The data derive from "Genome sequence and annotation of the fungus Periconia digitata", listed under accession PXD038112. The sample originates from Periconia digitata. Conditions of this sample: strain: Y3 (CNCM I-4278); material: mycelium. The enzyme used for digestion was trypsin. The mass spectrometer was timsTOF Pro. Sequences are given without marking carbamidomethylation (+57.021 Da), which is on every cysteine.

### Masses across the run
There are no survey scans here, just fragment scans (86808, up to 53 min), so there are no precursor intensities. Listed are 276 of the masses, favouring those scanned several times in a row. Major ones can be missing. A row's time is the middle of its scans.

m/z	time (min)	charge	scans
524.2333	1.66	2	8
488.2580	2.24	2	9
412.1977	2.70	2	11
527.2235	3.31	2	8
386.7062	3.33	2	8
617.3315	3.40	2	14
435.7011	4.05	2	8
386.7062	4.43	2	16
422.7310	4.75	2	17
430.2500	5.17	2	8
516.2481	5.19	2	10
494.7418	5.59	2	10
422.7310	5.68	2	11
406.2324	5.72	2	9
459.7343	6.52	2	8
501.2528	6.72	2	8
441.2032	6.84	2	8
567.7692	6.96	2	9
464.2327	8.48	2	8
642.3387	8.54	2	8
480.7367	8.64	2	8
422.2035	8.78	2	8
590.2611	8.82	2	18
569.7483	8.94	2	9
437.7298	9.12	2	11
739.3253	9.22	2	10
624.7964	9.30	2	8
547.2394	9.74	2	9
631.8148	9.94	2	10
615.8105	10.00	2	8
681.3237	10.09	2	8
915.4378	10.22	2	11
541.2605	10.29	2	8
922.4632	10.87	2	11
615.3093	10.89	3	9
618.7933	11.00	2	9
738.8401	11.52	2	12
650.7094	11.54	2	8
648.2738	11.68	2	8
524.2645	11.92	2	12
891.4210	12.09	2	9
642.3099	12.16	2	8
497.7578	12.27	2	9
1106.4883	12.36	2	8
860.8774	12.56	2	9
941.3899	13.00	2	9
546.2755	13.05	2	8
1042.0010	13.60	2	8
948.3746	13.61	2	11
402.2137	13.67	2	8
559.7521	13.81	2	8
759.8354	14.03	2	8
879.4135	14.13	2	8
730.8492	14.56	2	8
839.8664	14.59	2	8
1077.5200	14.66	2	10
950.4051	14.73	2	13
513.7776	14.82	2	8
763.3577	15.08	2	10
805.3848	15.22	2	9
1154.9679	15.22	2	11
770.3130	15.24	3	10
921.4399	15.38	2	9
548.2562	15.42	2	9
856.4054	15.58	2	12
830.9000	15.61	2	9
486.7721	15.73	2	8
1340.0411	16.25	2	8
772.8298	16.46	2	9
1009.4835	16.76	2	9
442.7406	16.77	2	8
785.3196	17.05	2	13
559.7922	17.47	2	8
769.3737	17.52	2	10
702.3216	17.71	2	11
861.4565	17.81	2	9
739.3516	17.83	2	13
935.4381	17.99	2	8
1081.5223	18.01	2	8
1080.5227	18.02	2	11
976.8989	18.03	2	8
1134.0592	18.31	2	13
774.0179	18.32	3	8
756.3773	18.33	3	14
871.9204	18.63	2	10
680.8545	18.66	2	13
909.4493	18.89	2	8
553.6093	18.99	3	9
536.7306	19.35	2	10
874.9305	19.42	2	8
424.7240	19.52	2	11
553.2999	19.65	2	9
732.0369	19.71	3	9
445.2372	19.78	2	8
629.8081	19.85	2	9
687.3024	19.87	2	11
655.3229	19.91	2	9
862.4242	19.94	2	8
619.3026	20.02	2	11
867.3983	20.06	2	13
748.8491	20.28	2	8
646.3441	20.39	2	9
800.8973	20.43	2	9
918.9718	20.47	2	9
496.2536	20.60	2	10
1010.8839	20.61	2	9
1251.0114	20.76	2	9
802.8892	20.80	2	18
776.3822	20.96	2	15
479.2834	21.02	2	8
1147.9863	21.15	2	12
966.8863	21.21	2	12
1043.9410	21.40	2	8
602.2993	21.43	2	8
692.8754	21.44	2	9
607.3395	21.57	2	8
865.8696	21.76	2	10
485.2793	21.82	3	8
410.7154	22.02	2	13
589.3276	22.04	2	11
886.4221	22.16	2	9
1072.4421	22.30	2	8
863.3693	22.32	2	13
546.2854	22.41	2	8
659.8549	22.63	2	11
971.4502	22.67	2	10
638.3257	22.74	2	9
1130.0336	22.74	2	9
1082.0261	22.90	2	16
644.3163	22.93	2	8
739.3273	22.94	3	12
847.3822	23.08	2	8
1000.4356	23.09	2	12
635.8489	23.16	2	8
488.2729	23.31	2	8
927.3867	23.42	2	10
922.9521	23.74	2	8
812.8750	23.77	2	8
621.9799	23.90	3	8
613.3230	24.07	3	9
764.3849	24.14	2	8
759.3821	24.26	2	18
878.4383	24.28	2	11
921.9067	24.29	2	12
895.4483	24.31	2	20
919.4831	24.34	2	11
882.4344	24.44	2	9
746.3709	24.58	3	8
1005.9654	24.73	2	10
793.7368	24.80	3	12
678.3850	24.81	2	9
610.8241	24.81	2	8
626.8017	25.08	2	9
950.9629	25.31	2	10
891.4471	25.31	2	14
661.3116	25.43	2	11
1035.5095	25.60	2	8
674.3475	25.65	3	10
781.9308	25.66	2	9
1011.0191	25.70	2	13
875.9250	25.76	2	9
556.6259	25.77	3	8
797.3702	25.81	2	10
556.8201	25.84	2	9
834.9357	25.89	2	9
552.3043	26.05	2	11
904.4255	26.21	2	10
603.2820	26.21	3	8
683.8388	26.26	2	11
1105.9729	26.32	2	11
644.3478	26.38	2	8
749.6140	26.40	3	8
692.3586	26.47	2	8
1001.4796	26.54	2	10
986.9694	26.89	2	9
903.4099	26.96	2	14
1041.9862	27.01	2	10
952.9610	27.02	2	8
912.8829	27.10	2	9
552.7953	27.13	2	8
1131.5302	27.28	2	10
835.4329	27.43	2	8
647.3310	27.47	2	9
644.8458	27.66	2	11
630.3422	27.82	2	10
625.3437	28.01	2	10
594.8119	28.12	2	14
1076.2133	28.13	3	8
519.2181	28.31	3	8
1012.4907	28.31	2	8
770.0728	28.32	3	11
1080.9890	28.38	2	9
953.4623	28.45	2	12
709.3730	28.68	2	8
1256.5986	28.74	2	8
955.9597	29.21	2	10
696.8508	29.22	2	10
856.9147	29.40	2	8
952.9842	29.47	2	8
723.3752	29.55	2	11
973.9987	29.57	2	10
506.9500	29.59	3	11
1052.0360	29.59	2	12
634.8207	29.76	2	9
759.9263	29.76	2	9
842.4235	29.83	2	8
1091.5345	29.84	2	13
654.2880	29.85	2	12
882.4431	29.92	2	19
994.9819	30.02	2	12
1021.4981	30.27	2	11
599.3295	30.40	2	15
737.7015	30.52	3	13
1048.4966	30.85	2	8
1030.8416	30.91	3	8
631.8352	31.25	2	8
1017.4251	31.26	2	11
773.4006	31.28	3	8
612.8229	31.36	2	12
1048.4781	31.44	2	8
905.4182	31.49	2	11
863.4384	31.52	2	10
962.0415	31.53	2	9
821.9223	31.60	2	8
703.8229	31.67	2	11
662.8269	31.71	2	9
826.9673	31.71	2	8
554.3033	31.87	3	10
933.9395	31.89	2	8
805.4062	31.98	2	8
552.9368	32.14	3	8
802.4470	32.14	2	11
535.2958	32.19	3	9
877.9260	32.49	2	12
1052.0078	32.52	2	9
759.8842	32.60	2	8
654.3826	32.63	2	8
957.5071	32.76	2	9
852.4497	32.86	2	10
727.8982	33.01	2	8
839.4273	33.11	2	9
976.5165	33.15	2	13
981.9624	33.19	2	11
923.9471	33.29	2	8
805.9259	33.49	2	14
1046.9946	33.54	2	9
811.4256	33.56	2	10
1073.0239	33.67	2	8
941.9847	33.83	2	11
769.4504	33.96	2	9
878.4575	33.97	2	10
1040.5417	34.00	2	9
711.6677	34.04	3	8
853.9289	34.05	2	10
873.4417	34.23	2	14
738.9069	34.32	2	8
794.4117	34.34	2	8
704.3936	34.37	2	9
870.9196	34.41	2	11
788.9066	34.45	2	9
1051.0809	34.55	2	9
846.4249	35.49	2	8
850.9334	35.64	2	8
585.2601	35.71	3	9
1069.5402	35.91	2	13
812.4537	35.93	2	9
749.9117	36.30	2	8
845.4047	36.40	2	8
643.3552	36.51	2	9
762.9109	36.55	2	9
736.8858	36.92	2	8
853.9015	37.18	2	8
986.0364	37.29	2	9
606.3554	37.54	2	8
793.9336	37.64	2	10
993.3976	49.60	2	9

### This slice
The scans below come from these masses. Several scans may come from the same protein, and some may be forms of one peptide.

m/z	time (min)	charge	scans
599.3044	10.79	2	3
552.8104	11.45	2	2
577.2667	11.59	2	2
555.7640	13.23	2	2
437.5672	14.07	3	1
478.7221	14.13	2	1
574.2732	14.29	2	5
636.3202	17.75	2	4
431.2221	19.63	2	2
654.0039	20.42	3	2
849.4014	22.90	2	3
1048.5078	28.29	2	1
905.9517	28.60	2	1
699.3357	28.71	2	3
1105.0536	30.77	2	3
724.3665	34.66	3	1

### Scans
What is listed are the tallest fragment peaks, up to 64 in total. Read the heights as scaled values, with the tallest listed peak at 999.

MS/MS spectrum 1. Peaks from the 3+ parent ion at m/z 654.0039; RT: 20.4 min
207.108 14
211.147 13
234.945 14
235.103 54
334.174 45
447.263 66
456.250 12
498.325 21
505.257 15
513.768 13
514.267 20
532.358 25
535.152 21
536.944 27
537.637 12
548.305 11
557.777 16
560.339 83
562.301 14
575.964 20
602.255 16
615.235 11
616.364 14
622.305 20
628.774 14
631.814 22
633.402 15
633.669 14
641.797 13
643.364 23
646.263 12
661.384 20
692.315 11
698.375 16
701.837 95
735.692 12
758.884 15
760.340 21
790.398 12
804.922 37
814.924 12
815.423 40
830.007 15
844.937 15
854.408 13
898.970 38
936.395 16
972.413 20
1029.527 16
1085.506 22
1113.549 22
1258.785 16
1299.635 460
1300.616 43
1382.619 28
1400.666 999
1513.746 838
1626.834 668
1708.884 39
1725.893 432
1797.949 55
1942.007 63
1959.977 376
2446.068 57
Call: YAVLLTGESDGRPTAPANK [very high]
Source protein: Band 7 domain-containing protein (PDIGIT_LOCUS8329, A0A9W4UFZ6)
Annotation: a2 (207.108), b2 (235.103), b3 (334.174), b4 (447.263), y9^2 (456.250), y10-17^2 (505.257), y10^2 (513.768), b5 (560.339), b12^2 (631.814), y13-17^2 (641.797), b6-18 (643.364), b6 (661.384), y14-17^2 (692.315), y7 (698.375), y16-18^2 (804.922), b16^2 (814.924), y18^2 (898.970), y11 (1113.549), y13 (1299.635), y14 (1400.666), y15 (1513.746), y16 (1626.834), y17-17 (1708.884), y17 (1725.893)

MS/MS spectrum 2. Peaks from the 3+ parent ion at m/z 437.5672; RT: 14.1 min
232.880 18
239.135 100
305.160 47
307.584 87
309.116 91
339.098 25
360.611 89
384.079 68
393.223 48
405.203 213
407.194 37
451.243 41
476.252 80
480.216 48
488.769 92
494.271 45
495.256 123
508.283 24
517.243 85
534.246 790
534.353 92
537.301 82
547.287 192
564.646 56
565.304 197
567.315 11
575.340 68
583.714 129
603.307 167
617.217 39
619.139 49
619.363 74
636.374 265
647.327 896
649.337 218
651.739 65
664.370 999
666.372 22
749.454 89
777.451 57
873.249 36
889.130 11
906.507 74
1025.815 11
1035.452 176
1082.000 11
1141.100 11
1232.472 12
Call: IHAATAVLETER [very high]
Source protein: Band 7 domain-containing protein (PDIGIT_LOCUS8329, A0A9W4UFZ6)
Annotation: b4 (393.223), y3 (405.203), b5-18 (476.252), b5 (494.271), y9^2 (495.256), y4 (534.246), b6-18 (547.287), b6 (565.304), a7 (636.374), y5 (647.327), b7 (664.370), a8 (749.454), b8 (777.451), b9 (906.507)

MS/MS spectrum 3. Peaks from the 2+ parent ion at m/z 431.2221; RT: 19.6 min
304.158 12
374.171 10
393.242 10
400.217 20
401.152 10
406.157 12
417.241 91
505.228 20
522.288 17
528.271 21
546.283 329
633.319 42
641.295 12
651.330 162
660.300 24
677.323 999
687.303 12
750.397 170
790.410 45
Call: ALMELER [high]
Source protein: Band 7 domain-containing protein (PDIGIT_LOCUS8329, A0A9W4UFZ6)
Annotation: y2 (304.158), internal-LME (374.171), y3-17 (400.217), y3 (417.241), y4-18 (528.271), y4 (546.283), y5-17 (660.300), y5 (677.323), y6 (790.410)

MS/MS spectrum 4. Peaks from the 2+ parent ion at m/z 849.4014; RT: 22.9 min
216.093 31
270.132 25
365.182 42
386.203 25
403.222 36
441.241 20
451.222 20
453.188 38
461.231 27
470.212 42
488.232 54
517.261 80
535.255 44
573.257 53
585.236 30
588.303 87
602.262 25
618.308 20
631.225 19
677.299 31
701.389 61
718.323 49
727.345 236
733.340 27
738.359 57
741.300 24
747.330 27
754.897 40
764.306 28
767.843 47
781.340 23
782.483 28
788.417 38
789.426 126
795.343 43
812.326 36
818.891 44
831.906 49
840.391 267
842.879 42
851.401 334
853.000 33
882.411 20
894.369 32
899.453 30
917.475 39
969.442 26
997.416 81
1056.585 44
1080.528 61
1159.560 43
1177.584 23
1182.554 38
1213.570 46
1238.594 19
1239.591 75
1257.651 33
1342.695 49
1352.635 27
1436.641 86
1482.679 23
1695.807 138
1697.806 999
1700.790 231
Call: MLTNGTYESLANANAK [very high]
Source protein: Band 7 domain-containing protein (PDIGIT_LOCUS8329, A0A9W4UFZ6)
Annotation: y4-17 (386.203), y4 (403.222), y5 (517.261), y6 (588.303), y7 (701.389), y14^2 (727.345), b7 (781.340), y8 (788.417), prec-18^2 (840.391), y9-18 (899.453), y9 (917.475), b9 (997.416), y10 (1080.528), y12 (1238.594), y13 (1352.635), y14-17 (1436.641), prec (1697.806)

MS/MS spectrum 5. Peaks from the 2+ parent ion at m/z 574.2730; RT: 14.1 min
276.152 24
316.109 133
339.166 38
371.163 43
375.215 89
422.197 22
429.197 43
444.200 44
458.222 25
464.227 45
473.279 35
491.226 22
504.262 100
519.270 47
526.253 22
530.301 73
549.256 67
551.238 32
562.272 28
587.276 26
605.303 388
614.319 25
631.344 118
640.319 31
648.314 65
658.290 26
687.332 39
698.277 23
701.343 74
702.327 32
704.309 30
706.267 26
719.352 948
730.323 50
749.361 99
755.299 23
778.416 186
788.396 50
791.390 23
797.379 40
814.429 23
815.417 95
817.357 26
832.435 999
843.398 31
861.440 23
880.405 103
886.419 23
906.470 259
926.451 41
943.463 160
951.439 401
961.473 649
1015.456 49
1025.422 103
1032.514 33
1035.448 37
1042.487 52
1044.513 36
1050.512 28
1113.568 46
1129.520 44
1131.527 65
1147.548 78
Call: DAELNTEVEK [very high]
Source protein: Band 7 domain-containing protein (PDIGIT_LOCUS8329, A0A9W4UFZ6)
Annotation: y2 (276.152), b3 (316.109), y3 (375.215), b4 (429.197), internal-ELNT (458.222), y4 (504.262), y5 (605.303), y6-18 (701.343), y6-17 (702.327), y6 (719.352), y7-18 (814.429), y7-17 (815.417), y7 (832.435), y8-18 (943.463), y8 (961.473), y9 (1032.514)

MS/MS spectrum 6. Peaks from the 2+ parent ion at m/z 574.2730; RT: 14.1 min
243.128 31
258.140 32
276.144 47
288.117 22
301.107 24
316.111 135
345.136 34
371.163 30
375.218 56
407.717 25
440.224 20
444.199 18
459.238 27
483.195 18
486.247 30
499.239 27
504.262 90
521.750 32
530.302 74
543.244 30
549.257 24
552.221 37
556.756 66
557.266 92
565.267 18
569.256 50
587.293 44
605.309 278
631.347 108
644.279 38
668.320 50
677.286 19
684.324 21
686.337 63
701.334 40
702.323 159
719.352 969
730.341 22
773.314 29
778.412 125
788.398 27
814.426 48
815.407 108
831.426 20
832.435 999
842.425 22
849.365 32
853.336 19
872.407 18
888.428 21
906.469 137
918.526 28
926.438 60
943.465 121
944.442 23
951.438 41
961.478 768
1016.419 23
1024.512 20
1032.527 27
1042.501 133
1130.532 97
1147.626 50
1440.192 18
Same precursor as scan 5 and at about the same time. The peaks in common include that scan's b3, y3, y4, y5, y6, y7, y8 and y9.
Call: DAELNTEVEK [very high]
Source protein: Band 7 domain-containing protein (PDIGIT_LOCUS8329, A0A9W4UFZ6)
Annotation: y2-18 (258.140), a3 (288.117), b3 (316.111), internal-NTE (345.136), y3 (375.218), y7-18^2 (407.717), y4-18 (486.247), y4 (504.262), b5 (543.244), prec-18^2 (565.267), y5-18 (587.293), y5 (605.309), b6 (644.279), y6-18 (701.334), y6-17 (702.323), y6 (719.352), y7-18 (814.426), y7-17 (815.407), y7 (832.435), y8-18 (943.465), y8-17 (944.442), y8 (961.478), y9 (1032.527)

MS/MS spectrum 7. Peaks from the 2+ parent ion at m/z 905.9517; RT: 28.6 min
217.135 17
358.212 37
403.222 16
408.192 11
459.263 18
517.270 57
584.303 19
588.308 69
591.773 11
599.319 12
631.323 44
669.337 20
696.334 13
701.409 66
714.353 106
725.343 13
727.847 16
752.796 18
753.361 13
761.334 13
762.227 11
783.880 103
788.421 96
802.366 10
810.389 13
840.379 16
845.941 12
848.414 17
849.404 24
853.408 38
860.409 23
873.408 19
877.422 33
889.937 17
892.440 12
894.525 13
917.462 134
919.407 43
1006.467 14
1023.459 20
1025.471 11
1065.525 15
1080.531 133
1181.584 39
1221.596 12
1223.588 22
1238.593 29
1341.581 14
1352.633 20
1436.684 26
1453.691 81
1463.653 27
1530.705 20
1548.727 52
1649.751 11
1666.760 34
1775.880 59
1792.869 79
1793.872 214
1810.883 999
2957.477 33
Against scan 4, this peptide measures about 113.10 Da heavier. Shared peaks include that scan's y4, y5, y6, y8, y9, y10, y12 and y13. Shifted by that mass, divided by the ion's charge: that scan's y14^2 to 783.880 (y15^2 here).
Call: LMLTNGTYESLANANAK [very high]
Source protein: Band 7 domain-containing protein (PDIGIT_LOCUS8329, A0A9W4UFZ6)
Annotation: a2 (217.135), b3 (358.212), y4 (403.222), b4 (459.263), y5 (517.270), y6 (588.308), b7-17 (714.353), y15^2 (783.880), y8 (788.421), y16^2 (849.404), b8-17 (877.422), y9 (917.462), b9-17 (1006.467), b9 (1023.459), y10 (1080.531), y11 (1181.584), b11 (1223.588), y12 (1238.593), y13 (1352.633), y14-17 (1436.684), y14 (1453.691), y15-18 (1548.727), prec (1810.883)

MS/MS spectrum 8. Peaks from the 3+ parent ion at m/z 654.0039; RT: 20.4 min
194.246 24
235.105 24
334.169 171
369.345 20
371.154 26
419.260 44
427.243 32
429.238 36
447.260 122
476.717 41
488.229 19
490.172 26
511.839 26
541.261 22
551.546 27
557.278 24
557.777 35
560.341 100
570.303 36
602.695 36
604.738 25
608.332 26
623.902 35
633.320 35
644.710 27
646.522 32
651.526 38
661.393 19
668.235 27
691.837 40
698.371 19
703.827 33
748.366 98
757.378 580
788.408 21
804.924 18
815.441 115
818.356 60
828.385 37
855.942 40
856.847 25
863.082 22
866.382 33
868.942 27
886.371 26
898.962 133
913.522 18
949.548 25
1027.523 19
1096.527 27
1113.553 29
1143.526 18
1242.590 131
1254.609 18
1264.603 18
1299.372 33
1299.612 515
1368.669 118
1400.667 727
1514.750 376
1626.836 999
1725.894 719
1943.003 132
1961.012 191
The same precursor as scan 1 and at about the same time. The peaks in common include scan 1's b6, y7, y11, y13, y14, y16, y17 and y18^2.
Call: YAVLLTGESDGRPTAPANK [very high]
Source protein: Band 7 domain-containing protein (PDIGIT_LOCUS8329, A0A9W4UFZ6)
Annotation: b2 (235.105), b3 (334.169), a4 (419.260), y4 (429.238), b4 (447.260), y11^2 (557.278), b5 (560.341), b6 (661.393), y14-18^2 (691.837), y7 (698.371), y15-18^2 (748.366), y15^2 (757.378), y16-18^2 (804.924), y18^2 (898.962), y11-17 (1096.527), y11 (1113.553), y12 (1242.590), y13 (1299.612), y14 (1400.667), b15-17 (1514.750), y16 (1626.836), y17 (1725.894)

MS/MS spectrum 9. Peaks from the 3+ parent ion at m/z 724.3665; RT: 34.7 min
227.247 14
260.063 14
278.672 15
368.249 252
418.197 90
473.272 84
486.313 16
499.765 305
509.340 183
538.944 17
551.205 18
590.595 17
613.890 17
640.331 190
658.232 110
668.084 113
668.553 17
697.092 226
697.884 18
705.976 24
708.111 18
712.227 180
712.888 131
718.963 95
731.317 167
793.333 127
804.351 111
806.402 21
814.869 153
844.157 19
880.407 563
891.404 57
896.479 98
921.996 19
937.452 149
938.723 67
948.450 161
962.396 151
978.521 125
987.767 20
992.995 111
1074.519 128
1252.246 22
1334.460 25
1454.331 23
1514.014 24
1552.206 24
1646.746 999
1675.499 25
Call: not identified

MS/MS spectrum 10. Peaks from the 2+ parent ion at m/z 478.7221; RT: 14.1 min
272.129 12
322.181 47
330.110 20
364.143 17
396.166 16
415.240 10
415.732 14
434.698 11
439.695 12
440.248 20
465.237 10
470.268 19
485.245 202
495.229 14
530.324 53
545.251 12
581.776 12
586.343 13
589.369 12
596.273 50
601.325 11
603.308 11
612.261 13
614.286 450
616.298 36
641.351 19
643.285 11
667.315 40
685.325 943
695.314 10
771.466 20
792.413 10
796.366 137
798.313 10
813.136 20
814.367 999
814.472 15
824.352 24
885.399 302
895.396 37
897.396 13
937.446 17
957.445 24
Call: AAEAEYFR [very high]
Source protein: Band 7 domain-containing protein (PDIGIT_LOCUS8329, A0A9W4UFZ6)
Annotation: y2 (322.181), internal-AEY (364.143), y7-17^2 (434.698), y3 (485.245), y4-18 (596.273), y4 (614.286), y5-18 (667.315), y5 (685.325), y6-18 (796.366), y6 (814.367), y7 (885.399)

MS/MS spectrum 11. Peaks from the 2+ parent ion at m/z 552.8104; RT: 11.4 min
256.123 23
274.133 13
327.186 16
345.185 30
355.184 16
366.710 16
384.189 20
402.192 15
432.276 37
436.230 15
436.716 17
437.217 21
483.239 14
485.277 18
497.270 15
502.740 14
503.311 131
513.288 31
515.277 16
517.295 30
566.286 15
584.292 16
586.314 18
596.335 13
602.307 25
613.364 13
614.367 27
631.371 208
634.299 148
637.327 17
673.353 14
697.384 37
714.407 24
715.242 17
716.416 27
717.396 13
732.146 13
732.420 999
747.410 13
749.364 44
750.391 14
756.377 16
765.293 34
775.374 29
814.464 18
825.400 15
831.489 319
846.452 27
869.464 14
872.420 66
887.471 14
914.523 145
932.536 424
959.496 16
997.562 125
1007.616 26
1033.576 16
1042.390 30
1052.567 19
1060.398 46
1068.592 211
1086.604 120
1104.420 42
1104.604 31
Call: ATTVTQATIAK [very high]
Source protein: Band 7 domain-containing protein (PDIGIT_LOCUS8329, A0A9W4UFZ6)
Annotation: b3-18 (256.123), b3 (274.133), y7^2 (366.710), internal-TQAT (402.192), y4 (432.276), y5 (503.311), y10^2 (517.295), b6-18 (584.292), b6 (602.307), y6-18 (613.364), y6 (631.371), b7 (673.353), y7-18 (714.407), y7 (732.420), b8-18 (756.377), y8-17 (814.464), y8 (831.489), b9-18 (869.464), b9 (887.471), y9-18 (914.523), y9 (932.536), y10 (1033.576)

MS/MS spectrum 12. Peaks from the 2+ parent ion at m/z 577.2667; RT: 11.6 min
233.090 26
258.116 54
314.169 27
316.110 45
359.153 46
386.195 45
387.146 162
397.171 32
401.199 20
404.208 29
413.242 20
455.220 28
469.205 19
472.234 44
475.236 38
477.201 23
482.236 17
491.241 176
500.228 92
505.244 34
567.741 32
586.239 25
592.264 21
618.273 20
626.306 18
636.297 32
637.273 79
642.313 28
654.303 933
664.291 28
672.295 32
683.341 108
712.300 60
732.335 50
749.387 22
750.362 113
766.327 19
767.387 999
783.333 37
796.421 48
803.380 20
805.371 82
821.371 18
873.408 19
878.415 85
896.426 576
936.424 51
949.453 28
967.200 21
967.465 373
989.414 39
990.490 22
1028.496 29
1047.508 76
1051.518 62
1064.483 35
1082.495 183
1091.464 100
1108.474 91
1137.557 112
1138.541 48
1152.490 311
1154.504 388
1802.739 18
Call: ADAELYSEQK [very high]
Source protein: Band 7 domain-containing protein (PDIGIT_LOCUS8329, A0A9W4UFZ6)
Annotation: internal-AEL (314.169), internal-DAE (316.110), a4 (359.153), y3-18 (386.195), b4 (387.146), y3 (404.208), a5 (472.234), y8-18^2 (475.236), y4 (491.241), b5 (500.228), y5-18 (636.297), y5-17 (637.273), y5 (654.303), y6-17 (750.362), y6 (767.387), y7-18 (878.415), y7 (896.426), y8-18 (949.453), y8 (967.465), b9-18 (989.414), y9-18 (1064.483), y9 (1082.495)

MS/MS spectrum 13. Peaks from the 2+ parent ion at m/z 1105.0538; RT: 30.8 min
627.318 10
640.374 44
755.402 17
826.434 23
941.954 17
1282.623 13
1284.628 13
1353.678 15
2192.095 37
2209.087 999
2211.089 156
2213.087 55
Call: INVWNTGAAGGDGAVADPSAPIR [high]
Source protein: Band 7 domain-containing protein (PDIGIT_LOCUS8329, A0A9W4UFZ6)
Annotation: b5 (627.318), y6 (640.374), y7 (755.402), y8 (826.434), y20^2 (941.954), y14 (1282.623), y15 (1353.678), prec (2209.087)

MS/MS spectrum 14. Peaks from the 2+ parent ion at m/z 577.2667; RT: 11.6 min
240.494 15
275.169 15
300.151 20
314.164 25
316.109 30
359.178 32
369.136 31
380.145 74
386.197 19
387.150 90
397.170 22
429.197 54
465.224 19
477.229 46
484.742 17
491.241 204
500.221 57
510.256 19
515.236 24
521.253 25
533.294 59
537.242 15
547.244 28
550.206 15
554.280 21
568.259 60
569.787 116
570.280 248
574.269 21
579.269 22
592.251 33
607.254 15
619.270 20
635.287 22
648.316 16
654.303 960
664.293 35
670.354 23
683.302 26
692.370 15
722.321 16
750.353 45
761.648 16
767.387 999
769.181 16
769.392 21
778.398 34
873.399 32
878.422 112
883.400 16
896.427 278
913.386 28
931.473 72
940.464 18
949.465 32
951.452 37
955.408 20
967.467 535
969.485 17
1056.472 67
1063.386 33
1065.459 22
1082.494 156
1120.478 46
The same precursor as scan 12 and at about the same time. Shared peaks include scan 12's b4, y4, y5, y6, y7, y8 and y9.
Call: ADAELYSEQK [very high]
Source protein: Band 7 domain-containing protein (PDIGIT_LOCUS8329, A0A9W4UFZ6)
Annotation: y2 (275.169), internal-DAE (316.109), b4-18 (369.136), internal-YSE (380.145), y3-18 (386.197), b4 (387.150), internal-DAEL (429.197), internal-AELY (477.229), y4 (491.241), prec-18^2 (568.259), y5 (654.303), y6-17 (750.353), y6 (767.387), y7-18 (878.422), y7 (896.427), y8-18 (949.465), y8 (967.467), y9-17 (1065.459), y9 (1082.494)

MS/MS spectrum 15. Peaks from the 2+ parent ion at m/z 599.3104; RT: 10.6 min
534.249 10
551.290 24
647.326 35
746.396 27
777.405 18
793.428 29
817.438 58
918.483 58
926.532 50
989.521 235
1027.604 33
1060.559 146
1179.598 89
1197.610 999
Against scan 2, this peptide measures about 113.07 Da lighter. Recurring here: scan 2's y4 and y5. Shifted by that mass: scan 2's b7 to 551.290 (b6 here).
Call: HAATAVLETER [very high]
Source protein: Band 7 domain-containing protein (PDIGIT_LOCUS8329, A0A9W4UFZ6)
Annotation: y4 (534.249), b6 (551.290), y5 (647.326), y6 (746.396), y7 (817.438), y8 (918.483), y9 (989.521), y10 (1060.559), prec (1197.610)

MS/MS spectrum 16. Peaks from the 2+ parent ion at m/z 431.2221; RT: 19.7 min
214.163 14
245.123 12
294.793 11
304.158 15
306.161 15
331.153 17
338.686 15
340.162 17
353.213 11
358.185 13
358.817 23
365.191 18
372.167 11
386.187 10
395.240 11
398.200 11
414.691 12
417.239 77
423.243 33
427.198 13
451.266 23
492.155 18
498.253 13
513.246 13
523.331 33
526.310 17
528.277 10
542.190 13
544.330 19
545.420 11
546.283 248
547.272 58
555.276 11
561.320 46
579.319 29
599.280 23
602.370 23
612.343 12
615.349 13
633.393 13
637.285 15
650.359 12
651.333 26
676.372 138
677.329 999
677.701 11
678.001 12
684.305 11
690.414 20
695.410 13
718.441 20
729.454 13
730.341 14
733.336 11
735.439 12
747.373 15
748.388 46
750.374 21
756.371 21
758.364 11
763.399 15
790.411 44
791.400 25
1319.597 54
Same precursor as scan 3 and at about the same time. The peaks in common include that scan's y2, y3, y4, y5 and y6.
Call: ALMELER [very high]
Source protein: Band 7 domain-containing protein (PDIGIT_LOCUS8329, A0A9W4UFZ6)
Annotation: y2 (304.158), y3 (417.239), b4-18 (427.198), y4-18 (528.277), y4 (546.283), y5 (677.329), y6 (790.411)

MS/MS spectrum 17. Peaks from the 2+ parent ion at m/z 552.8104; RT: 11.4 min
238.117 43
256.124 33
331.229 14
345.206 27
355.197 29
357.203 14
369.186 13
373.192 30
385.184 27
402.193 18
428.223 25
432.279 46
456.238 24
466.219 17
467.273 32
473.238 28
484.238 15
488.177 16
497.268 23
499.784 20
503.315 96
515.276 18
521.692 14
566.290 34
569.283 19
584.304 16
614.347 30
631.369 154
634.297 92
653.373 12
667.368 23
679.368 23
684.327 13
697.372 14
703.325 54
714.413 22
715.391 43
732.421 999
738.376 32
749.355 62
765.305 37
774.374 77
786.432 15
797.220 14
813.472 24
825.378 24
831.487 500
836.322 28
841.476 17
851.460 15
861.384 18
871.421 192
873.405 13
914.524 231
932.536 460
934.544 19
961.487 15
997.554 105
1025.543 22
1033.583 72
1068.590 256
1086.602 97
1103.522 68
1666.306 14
The same precursor as scan 11 and at about the same time. The peaks in common include that scan's y4, y5, y6, y7, y8, y9 and y10.
Call: ATTVTQATIAK [very high]
Source protein: Band 7 domain-containing protein (PDIGIT_LOCUS8329, A0A9W4UFZ6)
Annotation: b3-18 (256.124), y3 (331.229), b4-18 (355.197), internal-TQAT (402.193), y4 (432.279), b5-18 (456.238), y5 (503.315), b6-18 (584.304), y6-17 (614.347), y6 (631.369), y7-18 (714.413), y7-17 (715.391), y7 (732.421), y8-18 (813.472), y8 (831.487), y9-18 (914.524), y9 (932.536), y10 (1033.583)

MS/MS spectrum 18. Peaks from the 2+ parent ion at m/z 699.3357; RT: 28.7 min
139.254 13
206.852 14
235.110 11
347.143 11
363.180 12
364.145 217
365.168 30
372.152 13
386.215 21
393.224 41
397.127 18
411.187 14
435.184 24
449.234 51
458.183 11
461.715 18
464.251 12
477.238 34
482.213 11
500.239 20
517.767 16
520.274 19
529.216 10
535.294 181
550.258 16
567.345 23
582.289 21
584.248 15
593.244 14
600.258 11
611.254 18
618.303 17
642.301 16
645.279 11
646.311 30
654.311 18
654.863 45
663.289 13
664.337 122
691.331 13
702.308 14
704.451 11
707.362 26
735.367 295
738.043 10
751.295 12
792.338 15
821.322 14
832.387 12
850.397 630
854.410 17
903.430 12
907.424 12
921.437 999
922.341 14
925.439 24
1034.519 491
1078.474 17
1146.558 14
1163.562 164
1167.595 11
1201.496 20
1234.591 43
Call: YAEIADAEAAAFR [very high]
Source protein: Band 7 domain-containing protein (PDIGIT_LOCUS8329, A0A9W4UFZ6)
Annotation: b2 (235.110), b3 (364.145), y3 (393.224), a4 (449.234), y4 (464.251), b4 (477.238), y10^2 (517.767), y5 (535.294), y11^2 (582.289), b6-18 (645.279), b6 (663.289), y6 (664.337), y7 (735.367), y8-18 (832.387), y8 (850.397), y9-18 (903.430), y9 (921.437), y10 (1034.519), y11-17 (1146.558), y11 (1163.562), y12 (1234.591)

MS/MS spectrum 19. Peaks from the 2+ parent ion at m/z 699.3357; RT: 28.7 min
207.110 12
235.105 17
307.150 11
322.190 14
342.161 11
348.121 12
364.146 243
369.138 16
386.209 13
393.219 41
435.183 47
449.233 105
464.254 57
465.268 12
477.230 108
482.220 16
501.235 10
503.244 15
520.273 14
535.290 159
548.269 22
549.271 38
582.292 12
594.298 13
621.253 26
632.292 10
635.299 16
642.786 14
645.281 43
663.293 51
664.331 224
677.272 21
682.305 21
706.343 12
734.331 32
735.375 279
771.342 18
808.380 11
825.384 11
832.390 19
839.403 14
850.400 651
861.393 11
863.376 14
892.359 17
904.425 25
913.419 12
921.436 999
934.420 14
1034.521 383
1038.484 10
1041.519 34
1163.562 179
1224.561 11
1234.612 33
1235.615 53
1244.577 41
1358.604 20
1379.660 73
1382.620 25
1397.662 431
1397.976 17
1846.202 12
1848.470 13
The same precursor as scan 18 and at about the same time. The peaks in common include scan 18's y6, y7, y8, y9, y10, y11, y11^2 and y12.
Call: YAEIADAEAAAFR [very high]
Source protein: Band 7 domain-containing protein (PDIGIT_LOCUS8329, A0A9W4UFZ6)
Annotation: a2 (207.110), b2 (235.105), y2 (322.190), b3 (364.146), y3 (393.219), a4 (449.233), y4 (464.254), b4 (477.230), a5 (520.273), y5 (535.290), b5 (548.269), y11^2 (582.292), a6 (635.299), b6-18 (645.281), b6 (663.293), y6 (664.331), b7 (734.331), y7 (735.375), y8-18 (832.390), y8 (850.400), b8 (863.376), y9-17 (904.425), y9 (921.436), b9 (934.420), y10 (1034.521), y11 (1163.562), y12 (1234.612), prec (1397.662)

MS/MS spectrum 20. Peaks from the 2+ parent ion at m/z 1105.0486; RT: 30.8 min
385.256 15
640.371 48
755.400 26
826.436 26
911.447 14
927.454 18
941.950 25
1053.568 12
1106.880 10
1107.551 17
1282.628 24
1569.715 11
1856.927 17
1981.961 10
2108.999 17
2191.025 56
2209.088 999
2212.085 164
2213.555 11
Same precursor as scan 13 and at about the same time. Shared peaks include that scan's y6, y7, y8, y14 and y20^2.
Call: INVWNTGAAGGDGAVADPSAPIR [high]
Source protein: Band 7 domain-containing protein (PDIGIT_LOCUS8329, A0A9W4UFZ6)
Annotation: y3 (385.256), y6 (640.371), y7 (755.400), y8 (826.436), b9 (927.454), y20^2 (941.950), y11 (1053.568), y14 (1282.628), b17 (1569.715), y21 (1981.961), prec (2209.088)

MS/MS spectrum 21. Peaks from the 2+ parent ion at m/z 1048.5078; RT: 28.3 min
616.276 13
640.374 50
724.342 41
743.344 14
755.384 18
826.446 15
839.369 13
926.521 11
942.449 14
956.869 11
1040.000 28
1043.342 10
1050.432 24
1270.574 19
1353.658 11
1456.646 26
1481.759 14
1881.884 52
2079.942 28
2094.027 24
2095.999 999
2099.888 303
Against scan 20, this peptide measures about 113.08 Da lighter. Recurring here: scan 20's y6 and y8. Moved by the same mass: scan 20's b17 to 1456.646 (b16 here).
Call: NVWNTGAAGGDGAVADPSAPIR [low]
Source protein: Band 7 domain-containing protein (PDIGIT_LOCUS8329, A0A9W4UFZ6), if the peptide is right
Annotation: y6 (640.374), b7 (743.344), y8 (826.446), prec-17^2 (1040.000), b14 (1270.574), y15 (1353.658), b16 (1456.646), y17 (1481.759), prec (2095.999)

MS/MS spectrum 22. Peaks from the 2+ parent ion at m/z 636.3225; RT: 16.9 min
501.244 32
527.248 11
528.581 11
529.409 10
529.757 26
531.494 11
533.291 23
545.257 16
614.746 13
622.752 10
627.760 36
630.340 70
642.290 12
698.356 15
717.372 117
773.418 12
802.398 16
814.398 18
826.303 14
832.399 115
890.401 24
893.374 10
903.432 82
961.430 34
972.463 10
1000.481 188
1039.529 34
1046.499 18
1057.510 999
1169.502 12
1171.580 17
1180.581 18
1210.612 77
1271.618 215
Call: TIGPADSPGSLEK [very high]
Source protein: Band 7 domain-containing protein (PDIGIT_LOCUS8329, A0A9W4UFZ6)
Annotation: y5 (533.291), y6 (630.340), y7 (717.372), y8-18 (814.398), y8 (832.399), y9 (903.432), y10 (1000.481), y11 (1057.510)

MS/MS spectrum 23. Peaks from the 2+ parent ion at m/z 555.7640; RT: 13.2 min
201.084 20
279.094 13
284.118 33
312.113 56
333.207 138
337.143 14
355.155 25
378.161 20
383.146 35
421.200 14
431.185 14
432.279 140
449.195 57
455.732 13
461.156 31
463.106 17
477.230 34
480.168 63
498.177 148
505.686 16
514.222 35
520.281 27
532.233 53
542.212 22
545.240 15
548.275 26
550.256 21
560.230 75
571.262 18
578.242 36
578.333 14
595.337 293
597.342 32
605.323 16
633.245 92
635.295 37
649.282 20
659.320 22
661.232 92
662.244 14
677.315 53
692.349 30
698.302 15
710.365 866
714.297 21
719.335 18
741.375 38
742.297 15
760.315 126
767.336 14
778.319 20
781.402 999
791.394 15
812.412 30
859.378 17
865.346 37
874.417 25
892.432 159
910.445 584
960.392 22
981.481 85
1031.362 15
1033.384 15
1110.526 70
Call: EAEADYVVSK [very high]
Source protein: Band 7 domain-containing protein (PDIGIT_LOCUS8329, A0A9W4UFZ6)
Annotation: b2 (201.084), internal-DY (279.094), b3-18 (312.113), y3 (333.207), internal-DYV (378.161), y4 (432.279), y8^2 (455.732), internal-DYVV (477.230), b5-18 (498.177), y5 (595.337), b6-18 (661.232), y6-18 (692.349), y6 (710.365), b7-18 (760.315), b7 (778.319), y7 (781.402), b8-18 (859.378), y8-18 (892.432), y8 (910.445), y9 (981.481), prec (1110.526)

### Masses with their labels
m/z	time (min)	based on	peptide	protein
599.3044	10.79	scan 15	HAATAVLETER	Band 7 domain-containing protein (A0A9W4UFZ6)
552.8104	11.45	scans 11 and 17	ATTVTQATIAK	Band 7 domain-containing protein (A0A9W4UFZ6)
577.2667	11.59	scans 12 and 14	ADAELYSEQK	Band 7 domain-containing protein (A0A9W4UFZ6)
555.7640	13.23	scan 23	EAEADYVVSK	Band 7 domain-containing protein (A0A9W4UFZ6)
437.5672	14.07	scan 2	IHAATAVLETER	Band 7 domain-containing protein (A0A9W4UFZ6)
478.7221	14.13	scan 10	AAEAEYFR	Band 7 domain-containing protein (A0A9W4UFZ6)
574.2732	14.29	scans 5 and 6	DAELNTEVEK	Band 7 domain-containing protein (A0A9W4UFZ6)
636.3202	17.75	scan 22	TIGPADSPGSLEK	Band 7 domain-containing protein (A0A9W4UFZ6)
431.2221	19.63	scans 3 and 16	ALMELER	Band 7 domain-containing protein (A0A9W4UFZ6)
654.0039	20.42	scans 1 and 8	YAVLLTGESDGRPTAPANK	Band 7 domain-containing protein (A0A9W4UFZ6)
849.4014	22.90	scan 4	MLTNGTYESLANANAK	Band 7 domain-containing protein (A0A9W4UFZ6)
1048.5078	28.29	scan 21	NVWNTGAAGGDGAVADPSAPIR (uncertain)	Band 7 domain-containing protein (A0A9W4UFZ6), if the peptide is right
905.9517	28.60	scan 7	LMLTNGTYESLANANAK	Band 7 domain-containing protein (A0A9W4UFZ6)
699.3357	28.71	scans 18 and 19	YAEIADAEAAAFR	Band 7 domain-containing protein (A0A9W4UFZ6)
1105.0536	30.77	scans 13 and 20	INVWNTGAAGGDGAVADPSAPIR	Band 7 domain-containing protein (A0A9W4UFZ6)
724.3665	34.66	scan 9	not assigned	-

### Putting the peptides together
- Scans 1, 2, 3, 4, 5, 6, 7, 8, 10, 11, 12, 13, 14, 15, 16, 17, 18, 19, 20, 22 and 23: 14 peptides of Band 7 domain-containing protein (PDIGIT_LOCUS8329, A0A9W4UFZ6). These scans cover residues 69-100, 223-234, 271-280, 283-289, 292-302, 309-318, 325-337, 352-361, 363-370, 409-425 and 434-456 of its 506 residues. Scan 21 may belong here too.